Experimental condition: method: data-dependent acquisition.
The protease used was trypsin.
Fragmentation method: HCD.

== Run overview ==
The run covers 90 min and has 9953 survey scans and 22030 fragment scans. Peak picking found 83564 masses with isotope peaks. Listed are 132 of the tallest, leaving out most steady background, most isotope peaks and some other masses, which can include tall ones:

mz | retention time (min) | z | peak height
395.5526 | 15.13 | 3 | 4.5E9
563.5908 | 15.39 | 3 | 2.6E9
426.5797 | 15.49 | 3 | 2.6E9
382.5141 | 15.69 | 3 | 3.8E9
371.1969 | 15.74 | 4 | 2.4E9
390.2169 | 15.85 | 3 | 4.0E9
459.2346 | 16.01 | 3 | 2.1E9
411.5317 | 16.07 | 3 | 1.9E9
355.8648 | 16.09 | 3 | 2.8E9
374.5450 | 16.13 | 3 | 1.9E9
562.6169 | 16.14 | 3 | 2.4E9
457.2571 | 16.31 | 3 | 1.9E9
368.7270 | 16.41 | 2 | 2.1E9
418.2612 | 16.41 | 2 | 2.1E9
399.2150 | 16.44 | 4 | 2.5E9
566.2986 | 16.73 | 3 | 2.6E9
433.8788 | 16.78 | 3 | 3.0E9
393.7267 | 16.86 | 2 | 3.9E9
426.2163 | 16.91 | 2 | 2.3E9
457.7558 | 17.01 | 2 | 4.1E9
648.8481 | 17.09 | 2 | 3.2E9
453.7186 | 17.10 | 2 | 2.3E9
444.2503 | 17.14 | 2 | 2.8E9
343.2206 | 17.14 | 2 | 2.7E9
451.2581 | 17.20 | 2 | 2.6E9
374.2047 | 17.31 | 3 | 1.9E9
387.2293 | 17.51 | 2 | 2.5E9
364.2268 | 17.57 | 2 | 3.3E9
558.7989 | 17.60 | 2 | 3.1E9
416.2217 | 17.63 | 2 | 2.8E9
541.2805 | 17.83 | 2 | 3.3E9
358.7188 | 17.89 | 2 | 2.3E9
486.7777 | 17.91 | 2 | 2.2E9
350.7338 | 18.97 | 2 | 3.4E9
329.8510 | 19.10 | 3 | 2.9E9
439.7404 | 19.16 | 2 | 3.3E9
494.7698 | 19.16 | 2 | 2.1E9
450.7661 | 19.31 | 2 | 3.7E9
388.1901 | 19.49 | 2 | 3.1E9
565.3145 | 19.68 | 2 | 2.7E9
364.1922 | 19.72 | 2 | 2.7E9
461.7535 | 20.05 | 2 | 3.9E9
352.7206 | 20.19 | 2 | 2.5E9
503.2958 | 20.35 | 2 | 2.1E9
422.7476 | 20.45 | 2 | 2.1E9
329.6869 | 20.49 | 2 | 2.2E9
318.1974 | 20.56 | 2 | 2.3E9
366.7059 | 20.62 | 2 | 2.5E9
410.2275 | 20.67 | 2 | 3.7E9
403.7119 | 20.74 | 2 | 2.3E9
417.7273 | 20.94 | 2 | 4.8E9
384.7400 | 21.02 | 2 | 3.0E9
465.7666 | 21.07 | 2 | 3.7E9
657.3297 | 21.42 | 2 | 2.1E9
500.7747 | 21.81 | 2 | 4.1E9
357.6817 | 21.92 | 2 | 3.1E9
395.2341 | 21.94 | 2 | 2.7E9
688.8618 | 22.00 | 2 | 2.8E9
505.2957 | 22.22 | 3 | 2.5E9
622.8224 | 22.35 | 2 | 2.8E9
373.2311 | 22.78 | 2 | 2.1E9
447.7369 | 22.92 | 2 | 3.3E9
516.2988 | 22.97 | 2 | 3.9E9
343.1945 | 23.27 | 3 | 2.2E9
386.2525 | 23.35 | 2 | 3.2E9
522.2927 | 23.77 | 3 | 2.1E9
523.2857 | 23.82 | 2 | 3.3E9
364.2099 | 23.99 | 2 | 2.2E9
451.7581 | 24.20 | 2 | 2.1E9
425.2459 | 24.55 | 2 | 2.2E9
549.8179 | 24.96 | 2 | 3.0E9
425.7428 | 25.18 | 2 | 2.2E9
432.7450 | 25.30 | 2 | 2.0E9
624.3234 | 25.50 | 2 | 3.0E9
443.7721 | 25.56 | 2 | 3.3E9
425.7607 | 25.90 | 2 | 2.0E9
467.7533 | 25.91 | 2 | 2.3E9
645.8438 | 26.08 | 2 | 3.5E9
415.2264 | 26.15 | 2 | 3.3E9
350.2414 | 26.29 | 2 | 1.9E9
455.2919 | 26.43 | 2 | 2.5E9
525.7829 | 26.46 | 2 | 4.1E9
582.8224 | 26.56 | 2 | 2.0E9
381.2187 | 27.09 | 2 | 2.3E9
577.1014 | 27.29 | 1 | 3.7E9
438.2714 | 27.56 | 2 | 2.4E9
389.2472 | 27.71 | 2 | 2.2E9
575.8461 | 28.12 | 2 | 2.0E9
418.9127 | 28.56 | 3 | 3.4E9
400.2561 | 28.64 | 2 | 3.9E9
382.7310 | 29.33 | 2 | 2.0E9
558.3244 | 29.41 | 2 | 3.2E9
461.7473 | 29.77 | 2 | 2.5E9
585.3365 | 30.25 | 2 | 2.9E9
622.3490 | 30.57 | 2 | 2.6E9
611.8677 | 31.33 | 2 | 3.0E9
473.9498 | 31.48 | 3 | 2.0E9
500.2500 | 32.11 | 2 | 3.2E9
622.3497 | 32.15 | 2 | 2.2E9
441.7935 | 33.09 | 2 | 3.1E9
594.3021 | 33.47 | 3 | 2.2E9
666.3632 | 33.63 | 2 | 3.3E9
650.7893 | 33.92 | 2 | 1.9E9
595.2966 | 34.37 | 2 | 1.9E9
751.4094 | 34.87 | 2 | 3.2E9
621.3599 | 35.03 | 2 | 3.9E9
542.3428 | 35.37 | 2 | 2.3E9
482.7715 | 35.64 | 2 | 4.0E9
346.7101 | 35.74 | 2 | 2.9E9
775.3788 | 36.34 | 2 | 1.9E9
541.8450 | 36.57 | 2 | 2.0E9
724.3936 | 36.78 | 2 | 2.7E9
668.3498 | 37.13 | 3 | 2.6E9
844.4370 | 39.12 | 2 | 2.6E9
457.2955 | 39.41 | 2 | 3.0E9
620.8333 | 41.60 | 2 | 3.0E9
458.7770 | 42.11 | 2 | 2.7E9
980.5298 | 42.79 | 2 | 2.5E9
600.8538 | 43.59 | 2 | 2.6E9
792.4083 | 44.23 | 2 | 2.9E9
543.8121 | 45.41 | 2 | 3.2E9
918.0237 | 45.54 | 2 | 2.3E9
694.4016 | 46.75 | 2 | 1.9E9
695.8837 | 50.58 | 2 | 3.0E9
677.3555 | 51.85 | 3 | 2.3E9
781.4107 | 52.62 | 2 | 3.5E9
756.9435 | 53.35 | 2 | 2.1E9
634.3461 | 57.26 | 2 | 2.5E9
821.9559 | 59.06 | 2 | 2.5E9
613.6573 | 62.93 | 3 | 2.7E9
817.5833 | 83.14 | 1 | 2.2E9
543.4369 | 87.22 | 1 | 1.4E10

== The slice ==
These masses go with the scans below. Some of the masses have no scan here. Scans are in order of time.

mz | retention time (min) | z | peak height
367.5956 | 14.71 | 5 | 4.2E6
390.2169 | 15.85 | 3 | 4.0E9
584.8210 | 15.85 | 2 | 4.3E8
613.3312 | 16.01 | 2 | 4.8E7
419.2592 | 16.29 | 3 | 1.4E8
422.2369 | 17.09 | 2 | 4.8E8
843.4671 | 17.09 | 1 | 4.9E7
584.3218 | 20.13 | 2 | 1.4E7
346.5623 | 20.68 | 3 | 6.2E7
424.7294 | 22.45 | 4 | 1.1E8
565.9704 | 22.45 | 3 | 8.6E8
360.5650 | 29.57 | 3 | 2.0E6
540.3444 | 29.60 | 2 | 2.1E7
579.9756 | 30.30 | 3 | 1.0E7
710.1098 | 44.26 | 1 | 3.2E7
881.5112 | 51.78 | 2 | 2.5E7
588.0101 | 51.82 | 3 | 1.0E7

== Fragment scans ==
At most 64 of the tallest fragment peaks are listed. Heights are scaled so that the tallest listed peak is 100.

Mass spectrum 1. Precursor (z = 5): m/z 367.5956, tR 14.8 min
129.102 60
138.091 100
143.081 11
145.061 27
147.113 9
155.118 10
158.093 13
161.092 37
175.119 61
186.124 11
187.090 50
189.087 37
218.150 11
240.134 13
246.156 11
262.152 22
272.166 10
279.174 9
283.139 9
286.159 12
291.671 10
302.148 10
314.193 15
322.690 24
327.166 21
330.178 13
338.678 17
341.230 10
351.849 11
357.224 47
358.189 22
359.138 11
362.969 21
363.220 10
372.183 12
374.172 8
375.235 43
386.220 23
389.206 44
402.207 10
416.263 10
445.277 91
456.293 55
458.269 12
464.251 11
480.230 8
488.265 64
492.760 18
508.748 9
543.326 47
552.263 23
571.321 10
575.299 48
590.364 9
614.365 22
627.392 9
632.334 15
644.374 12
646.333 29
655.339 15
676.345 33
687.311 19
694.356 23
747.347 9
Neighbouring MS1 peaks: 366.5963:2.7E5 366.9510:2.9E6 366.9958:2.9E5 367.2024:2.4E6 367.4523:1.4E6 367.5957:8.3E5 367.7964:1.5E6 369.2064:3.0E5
Sequences that fit: no peptide assigned

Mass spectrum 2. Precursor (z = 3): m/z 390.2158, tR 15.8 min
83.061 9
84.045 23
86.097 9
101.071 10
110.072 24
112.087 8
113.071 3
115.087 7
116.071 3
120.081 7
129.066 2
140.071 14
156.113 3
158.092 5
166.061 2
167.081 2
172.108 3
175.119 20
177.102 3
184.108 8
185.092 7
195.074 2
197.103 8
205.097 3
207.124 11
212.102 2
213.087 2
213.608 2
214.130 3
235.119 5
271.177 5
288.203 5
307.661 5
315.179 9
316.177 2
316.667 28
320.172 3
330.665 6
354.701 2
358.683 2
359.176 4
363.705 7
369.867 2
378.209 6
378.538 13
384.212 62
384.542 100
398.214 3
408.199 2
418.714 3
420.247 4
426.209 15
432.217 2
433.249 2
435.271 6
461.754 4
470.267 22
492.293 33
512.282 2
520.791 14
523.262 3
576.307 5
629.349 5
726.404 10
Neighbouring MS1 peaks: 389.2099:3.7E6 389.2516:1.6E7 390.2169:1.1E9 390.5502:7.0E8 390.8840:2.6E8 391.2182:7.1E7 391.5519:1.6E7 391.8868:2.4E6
Sequences that fit:
1. QTGRPHGFLR 0.99
Labelled peaks: 84.05: Imm-Q-NH3, 86.10: Imm-L/I, 101.07: a1, 110.07: Imm-H, 112.09: Imm-R-NH3, 120.08: Imm-F, 158.09: y1-NH3, 175.12: y1, 177.10: internal GF-CO, 205.10: internal GF, 207.12: internal PH-CO, 212.10: b2-H2O, 213.09: b2-NH3, 213.61: b4-NH3(2+), 214.13: internal GR, 235.12: internal PH, 271.18: y2-NH3, 288.20: y2, 315.18: y5(2+), 330.67: b6-NH3(2+), 358.68: b7-H2O(2+), 359.18: b7-NH3(2+), 363.71: y6(2+), 384.21: precursor-H2O(3+), 384.54: precursor-NH3(3+), 426.21: b4-NH3, 432.22: b8-H2O(2+), 435.27: y3, 461.75: y8-NH3(2+), 470.27: y8(2+), 492.29: y4, 512.28: y9-NH3(2+), 520.79: y9(2+), 523.26: b5-NH3, 629.35: y5, 726.40: y6

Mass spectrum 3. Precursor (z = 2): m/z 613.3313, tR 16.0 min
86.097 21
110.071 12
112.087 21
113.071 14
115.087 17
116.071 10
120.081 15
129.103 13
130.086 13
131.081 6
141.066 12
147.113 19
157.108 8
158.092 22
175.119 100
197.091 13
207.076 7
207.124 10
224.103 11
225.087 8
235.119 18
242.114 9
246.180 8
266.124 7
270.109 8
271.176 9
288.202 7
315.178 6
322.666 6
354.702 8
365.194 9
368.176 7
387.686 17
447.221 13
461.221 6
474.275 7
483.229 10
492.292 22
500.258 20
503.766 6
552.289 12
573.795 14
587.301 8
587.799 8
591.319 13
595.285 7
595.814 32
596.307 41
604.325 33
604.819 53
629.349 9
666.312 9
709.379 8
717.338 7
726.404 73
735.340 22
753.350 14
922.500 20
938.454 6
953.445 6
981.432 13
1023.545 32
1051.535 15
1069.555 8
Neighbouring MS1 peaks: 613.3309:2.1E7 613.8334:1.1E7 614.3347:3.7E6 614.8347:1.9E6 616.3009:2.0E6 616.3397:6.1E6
Relative to scan 2, this peptide measures about 57.02 Da heavier. The peaks in common include that scan's y1, y2, y4, y5, y5(2+) and y6.
Sequences that fit:
1. (cam)-QTGRPHGFLR 0.70
Labelled peaks: 86.10: Imm-L/I, 110.07: Imm-H, 112.09: Imm-R-NH3, 120.08: Imm-F, 157.11: y1-H2O, 158.09: a1, 175.12: y1, 207.12: internal PH-CO, 235.12: internal PH, 270.11: b2-NH3, 271.18: y2-NH3, 288.20: y2, 315.18: y5(2+), 387.69: b7-NH3(2+), 461.22: b8-NH3(2+), 483.23: b4-NH3, 492.29: y4, 500.26: b4, 552.29: internal PHGFL, 604.33: precursor-H2O(2+), 604.82: precursor-NH3(2+), 629.35: y5, 709.38: y6-NH3, 717.34: b6-NH3, 726.40: y6, 922.50: y8-NH3, 938.45: b8, 1023.55: y9-NH3, 1051.54: b9

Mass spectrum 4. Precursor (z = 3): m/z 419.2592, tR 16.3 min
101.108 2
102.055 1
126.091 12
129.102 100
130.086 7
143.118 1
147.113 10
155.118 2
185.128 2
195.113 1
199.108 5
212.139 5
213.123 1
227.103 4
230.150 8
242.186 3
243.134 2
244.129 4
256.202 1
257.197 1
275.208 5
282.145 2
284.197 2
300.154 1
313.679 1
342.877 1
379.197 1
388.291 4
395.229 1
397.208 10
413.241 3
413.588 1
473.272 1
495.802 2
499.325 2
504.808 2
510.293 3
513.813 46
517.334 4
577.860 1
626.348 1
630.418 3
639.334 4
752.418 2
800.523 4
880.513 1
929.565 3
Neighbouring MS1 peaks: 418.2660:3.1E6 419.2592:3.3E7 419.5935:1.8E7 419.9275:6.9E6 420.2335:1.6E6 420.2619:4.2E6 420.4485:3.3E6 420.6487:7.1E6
Sequences that fit:
1. TKPEK(ac)LELKK 0.45
2. TKPEK(ac)IEIKK 0.45
Mass alone cannot separate the I and L versions.
Labelled peaks, taking the likeliest candidate: 101.11: Imm-K, 102.06: Imm-E, 126.09: Imm-K(ac)-NH3, 129.10: y1-H2O, 130.09: y1-NH3, 143.12: Imm-K(ac), 147.11: y1, 212.14: b2-H2O, 213.12: b2-NH3, 230.15: b2, 257.20: y2-H2O, 275.21: y2, 313.68: b5(2+), 342.88: y8(3+), 379.20: internal PEK(ac)-H2O, 388.29: y3, 395.23: internal EK(ac)L-H2O, 397.21: internal PEK(ac), 413.24: internal EK(ac)L, 499.33: y4-H2O, 504.81: y8-H2O(2+), 510.29: internal PEK(ac)L, 513.81: y8(2+), 517.33: y4, 577.86: y9(2+), 626.35: b5, 630.42: y5, 639.33: internal PEK(ac)LE, 752.42: internal PEK(ac)LEL, 800.52: y6, 929.57: y7

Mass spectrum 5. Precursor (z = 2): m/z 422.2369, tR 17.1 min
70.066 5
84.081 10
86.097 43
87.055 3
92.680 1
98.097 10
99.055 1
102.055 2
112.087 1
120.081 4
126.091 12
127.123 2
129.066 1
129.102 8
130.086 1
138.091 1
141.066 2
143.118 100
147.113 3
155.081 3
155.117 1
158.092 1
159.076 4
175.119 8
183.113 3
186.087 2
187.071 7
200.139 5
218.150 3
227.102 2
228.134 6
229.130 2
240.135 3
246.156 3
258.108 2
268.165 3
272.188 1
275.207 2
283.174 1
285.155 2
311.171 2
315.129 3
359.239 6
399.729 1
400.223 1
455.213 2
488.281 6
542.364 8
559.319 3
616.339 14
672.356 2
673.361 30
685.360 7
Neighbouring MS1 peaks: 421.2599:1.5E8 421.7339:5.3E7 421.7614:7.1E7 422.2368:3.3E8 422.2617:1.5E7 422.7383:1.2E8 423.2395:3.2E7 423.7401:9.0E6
Sequences that fit:
1. (cam)-LGGAEIAR 0.85
Labelled peaks: 86.10: Imm-L/I, 102.06: Imm-E, 112.09: Imm-R-NH3, 129.07: internal GA, 143.12: a1, 158.09: y1-NH3, 175.12: y1, 186.09: internal GGA, 200.14: a2, 228.13: b2, 229.13: y2-NH3, 246.16: y2, 258.11: internal GAE, 285.16: b3, 315.13: internal GGAE, 359.24: y3, 488.28: y4, 559.32: y5, 616.34: y6, 673.36: y7

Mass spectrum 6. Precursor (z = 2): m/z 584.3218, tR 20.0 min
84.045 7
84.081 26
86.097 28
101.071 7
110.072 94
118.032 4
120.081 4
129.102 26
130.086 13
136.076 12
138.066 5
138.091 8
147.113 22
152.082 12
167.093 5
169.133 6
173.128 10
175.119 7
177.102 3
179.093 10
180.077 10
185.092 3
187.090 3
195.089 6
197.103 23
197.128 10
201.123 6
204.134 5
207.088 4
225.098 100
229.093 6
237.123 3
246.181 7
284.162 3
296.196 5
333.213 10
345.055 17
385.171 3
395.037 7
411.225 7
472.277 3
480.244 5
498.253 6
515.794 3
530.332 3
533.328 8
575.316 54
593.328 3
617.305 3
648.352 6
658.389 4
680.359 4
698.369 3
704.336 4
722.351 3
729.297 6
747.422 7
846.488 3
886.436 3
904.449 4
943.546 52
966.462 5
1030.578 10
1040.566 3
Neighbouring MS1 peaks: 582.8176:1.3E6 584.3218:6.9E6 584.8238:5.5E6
Sequences that fit:
1. HSPVVDSISVK 0.99
Labelled peaks: 84.08: Imm-K-NH3, 86.10: Imm-L/I, 110.07: Imm-H, 129.10: y1-H2O, 130.09: y1-NH3, 147.11: y1, 169.13: internal PV-CO, 173.13: internal SI-CO, 185.09: internal SP, 197.10: a2, 197.13: internal PV, 201.12: internal SI, 207.09: b2-H2O, 225.10: b2, 246.18: y2, 284.16: internal SPV, 296.20: internal PVV, 333.21: y3, 411.23: internal PVVD, 472.28: y9(2+), 498.25: internal PVVDS, 515.79: y10(2+), 533.33: y5, 575.32: precursor-H2O(2+), 617.31: b6-H2O, 648.35: y6, 704.34: b7-H2O, 722.35: b7, 747.42: y7, 846.49: y8, 904.45: b9-H2O, 943.55: y9, 1030.58: y10

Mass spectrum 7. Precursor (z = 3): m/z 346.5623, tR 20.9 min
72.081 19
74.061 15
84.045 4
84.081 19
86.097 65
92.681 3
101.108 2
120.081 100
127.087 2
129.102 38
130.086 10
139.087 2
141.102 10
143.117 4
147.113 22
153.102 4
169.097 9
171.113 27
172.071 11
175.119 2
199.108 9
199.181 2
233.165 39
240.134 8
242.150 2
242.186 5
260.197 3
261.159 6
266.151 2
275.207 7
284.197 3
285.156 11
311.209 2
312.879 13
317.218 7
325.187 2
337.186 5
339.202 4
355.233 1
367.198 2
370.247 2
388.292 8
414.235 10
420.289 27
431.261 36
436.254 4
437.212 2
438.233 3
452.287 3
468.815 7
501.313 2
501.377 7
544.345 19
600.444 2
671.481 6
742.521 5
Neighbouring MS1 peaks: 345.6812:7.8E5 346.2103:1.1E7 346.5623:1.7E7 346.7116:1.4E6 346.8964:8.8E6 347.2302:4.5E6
Sequences that fit:
1. TPPAAVLLKK 0.99
Labelled peaks: 72.08: Imm-V, 74.06: y1(2+), 84.08: Imm-K-NH3, 86.10: Imm-L/I, 101.11: Imm-K, 129.10: y1-H2O, 130.09: y1-NH3, 147.11: y1, 171.11: a2, 199.11: b2, 240.13: internal PAA, 242.15: internal AAV, 266.15: internal PPA, 275.21: y2, 284.20: internal AVL, 312.88: y9(3+), 337.19: internal PPAA, 339.20: a4, 355.23: internal AAVL, 367.20: b4, 388.29: y3, 420.29: y8(2+), 436.25: internal PPAAV, 438.23: b5, 452.29: internal PAAVL, 468.82: y9(2+), 501.38: y4, 600.44: y5, 671.48: y6, 742.52: y7

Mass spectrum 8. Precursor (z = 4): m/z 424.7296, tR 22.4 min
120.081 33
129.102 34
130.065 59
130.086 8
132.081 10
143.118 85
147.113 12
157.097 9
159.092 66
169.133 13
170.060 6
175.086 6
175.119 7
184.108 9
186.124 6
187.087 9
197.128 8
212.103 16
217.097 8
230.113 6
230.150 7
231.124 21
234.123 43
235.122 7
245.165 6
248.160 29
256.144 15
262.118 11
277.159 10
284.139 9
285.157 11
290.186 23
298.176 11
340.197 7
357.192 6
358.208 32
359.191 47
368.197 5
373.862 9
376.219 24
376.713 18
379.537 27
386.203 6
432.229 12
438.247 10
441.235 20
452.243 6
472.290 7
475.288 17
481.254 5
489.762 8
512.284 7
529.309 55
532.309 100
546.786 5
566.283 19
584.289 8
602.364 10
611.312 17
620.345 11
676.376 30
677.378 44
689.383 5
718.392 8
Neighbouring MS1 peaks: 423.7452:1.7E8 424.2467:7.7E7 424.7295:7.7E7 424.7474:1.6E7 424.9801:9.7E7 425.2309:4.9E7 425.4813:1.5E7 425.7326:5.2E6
Sequences that fit:
1. NFGKHPVTPWGVQTK 0.99
Labelled peaks: 120.08: Imm-F, 129.10: y1-H2O, 130.09: y1-NH3, 147.11: y1, 157.10: internal GV, 159.09: Imm-W, 169.13: internal PV-CO, 186.12: internal GK, 197.13: internal PV, 212.10: internal QT-H2O, 230.11: internal QT, 230.15: y2-H2O, 234.12: a2, 248.16: y2, 262.12: b2, 284.14: b5-NH3(2+), 285.16: internal GVQ, 298.18: internal PVT, 358.21: y3-H2O, 359.19: y3-NH3, 376.22: y3, 386.20: internal GVQT, 432.23: b8-H2O(2+), 441.24: b8(2+), 475.29: y4, 489.76: b9(2+), 532.31: y5, 566.28: b5-H2O, 584.29: b5, 611.31: b11(2+), 689.38: y12(2+), 718.39: y6

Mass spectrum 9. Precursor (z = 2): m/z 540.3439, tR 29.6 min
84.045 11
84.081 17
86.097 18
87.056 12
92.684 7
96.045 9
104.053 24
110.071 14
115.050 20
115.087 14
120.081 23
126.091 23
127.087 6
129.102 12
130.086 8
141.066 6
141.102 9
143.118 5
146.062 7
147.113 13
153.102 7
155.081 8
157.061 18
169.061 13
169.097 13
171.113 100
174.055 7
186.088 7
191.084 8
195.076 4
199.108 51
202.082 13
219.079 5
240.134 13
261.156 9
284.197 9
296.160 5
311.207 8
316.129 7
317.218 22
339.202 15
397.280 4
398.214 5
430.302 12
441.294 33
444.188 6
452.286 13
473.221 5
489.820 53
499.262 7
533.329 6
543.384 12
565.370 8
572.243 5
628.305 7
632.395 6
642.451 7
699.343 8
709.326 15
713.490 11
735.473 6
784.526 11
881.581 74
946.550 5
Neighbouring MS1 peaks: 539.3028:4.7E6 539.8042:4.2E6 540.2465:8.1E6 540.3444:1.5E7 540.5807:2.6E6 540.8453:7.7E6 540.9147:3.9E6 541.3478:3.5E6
Against scan 7, the neutral mass is about 42.01 Da heavier. Shared peaks include that scan's b2 and y1. Shifted by that mass: that scan's y2 to 317.22, y3 to 430.30, y4 to 543.38, y5 to 642.45, y6 to 713.49.
Sequences that fit:
1. TPPAAVLLK(ac)K 0.90
Labelled peaks: 84.08: Imm-K-NH3, 86.10: Imm-L/I, 126.09: Imm-K(ac)-NH3, 129.10: y1-H2O, 130.09: y1-NH3, 141.10: internal PA-CO, 143.12: Imm-K(ac), 147.11: y1, 169.10: internal PA, 171.11: a2, 199.11: b2, 240.13: internal PAA, 284.20: internal LK(ac), 296.16: b3, 317.22: y2, 339.20: internal PAAV, 397.28: internal LLK(ac), 430.30: y3, 441.29: y8(2+), 452.29: internal PAAVL, 489.82: y9(2+), 543.38: y4, 565.37: internal PAAVLL, 642.45: y5, 713.49: y6, 784.53: y7, 881.58: y8

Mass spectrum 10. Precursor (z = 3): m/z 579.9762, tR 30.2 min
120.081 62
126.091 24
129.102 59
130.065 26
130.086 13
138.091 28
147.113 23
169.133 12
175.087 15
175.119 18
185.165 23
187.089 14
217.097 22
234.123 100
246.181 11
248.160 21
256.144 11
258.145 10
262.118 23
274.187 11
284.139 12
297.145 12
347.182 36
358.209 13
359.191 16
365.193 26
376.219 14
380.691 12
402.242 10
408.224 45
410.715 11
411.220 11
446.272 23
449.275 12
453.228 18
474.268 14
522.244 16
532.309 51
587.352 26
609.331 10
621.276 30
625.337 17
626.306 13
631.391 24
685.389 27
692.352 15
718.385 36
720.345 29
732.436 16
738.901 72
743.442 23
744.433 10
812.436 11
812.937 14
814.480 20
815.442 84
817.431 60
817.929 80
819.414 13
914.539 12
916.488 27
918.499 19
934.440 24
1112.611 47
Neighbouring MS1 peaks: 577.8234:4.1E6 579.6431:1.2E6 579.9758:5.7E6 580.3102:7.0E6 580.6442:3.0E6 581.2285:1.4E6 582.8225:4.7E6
Relative to scan 8, the neutral mass is about 42.02 Da heavier. Shared peaks include that scan's b2, y1, y2, y3, y5 and y6. Shifted by that mass: scan 8's b5 to 626.31.
Sequences that fit:
1. NFGK(ac)HPVTPWGVQTK 0.90
Labelled peaks: 120.08: Imm-F, 126.09: Imm-K(ac)-NH3, 129.10: y1-H2O, 130.09: y1-NH3, 147.11: y1, 234.12: a2, 248.16: y2, 256.14: internal PW-CO, 258.15: y5-NH3(2+), 262.12: b2, 284.14: internal PW, 358.21: y3-H2O, 359.19: y3-NH3, 365.19: internal GK(ac)H, 376.22: y3, 408.22: y7(2+), 532.31: y5, 625.34: y11(2+), 626.31: b5, 718.39: y6, 738.90: y13(2+), 812.44: y14(2+), 812.94: y14(2+) M+1, 815.44: y7, 916.49: y8, 1112.61: y10

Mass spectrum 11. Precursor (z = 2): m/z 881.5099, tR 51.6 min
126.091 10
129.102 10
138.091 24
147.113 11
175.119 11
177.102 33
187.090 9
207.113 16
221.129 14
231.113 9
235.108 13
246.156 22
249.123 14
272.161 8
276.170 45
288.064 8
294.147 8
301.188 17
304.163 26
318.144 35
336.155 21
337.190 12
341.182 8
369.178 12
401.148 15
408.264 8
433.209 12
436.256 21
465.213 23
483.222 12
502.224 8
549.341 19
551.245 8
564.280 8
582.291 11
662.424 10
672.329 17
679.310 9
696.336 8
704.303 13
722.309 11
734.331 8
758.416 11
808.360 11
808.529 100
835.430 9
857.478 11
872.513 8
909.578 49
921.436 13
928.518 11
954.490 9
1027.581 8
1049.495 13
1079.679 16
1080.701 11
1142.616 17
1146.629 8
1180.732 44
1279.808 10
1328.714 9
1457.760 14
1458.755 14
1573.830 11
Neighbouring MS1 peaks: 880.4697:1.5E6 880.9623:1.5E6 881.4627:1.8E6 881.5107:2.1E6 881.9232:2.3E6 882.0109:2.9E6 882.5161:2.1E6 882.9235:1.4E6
Sequences that fit:
1. SFTFVTK(ac)TPPAAVLLK 0.90
Labelled peaks: 126.09: Imm-K(ac)-NH3, 129.10: y1-H2O, 147.11: y1, 207.11: a2, 235.11: b2, 318.14: b3-H2O, 336.16: b3, 436.26: internal PPAAV, 465.21: b4-H2O, 483.22: b4, 549.34: internal PPAAVL, 564.28: b5-H2O, 582.29: b5, 808.53: y8, 835.43: b7-H2O, 872.51: precursor-H2O(2+), 909.58: y9, 954.49: b8, 1079.68: y10, 1180.73: y11, 1279.81: y12

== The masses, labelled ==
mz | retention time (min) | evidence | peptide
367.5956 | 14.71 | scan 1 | no label
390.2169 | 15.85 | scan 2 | QTGRPHGFLR
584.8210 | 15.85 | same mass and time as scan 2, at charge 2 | QTGRPHGFLR
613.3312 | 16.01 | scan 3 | (cam)-QTGRPHGFLR (uncertain)
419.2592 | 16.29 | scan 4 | TKPEK(ac)LELKK (I or L uncertain)
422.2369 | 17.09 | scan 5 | (cam)-LGGAEIAR
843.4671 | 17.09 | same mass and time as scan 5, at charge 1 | (cam)-LGGAEIAR
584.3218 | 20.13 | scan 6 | HSPVVDSISVK
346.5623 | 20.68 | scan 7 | TPPAAVLLKK
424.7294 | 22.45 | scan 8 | NFGKHPVTPWGVQTK
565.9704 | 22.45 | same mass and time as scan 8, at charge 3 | NFGKHPVTPWGVQTK
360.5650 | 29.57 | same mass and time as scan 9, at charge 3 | TPPAAVLLK(ac)K
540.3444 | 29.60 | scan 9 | TPPAAVLLK(ac)K
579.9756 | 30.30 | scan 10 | NFGK(ac)HPVTPWGVQTK
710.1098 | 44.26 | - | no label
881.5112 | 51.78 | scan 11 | SFTFVTK(ac)TPPAAVLLK
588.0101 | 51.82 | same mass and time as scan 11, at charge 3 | SFTFVTK(ac)TPPAAVLLK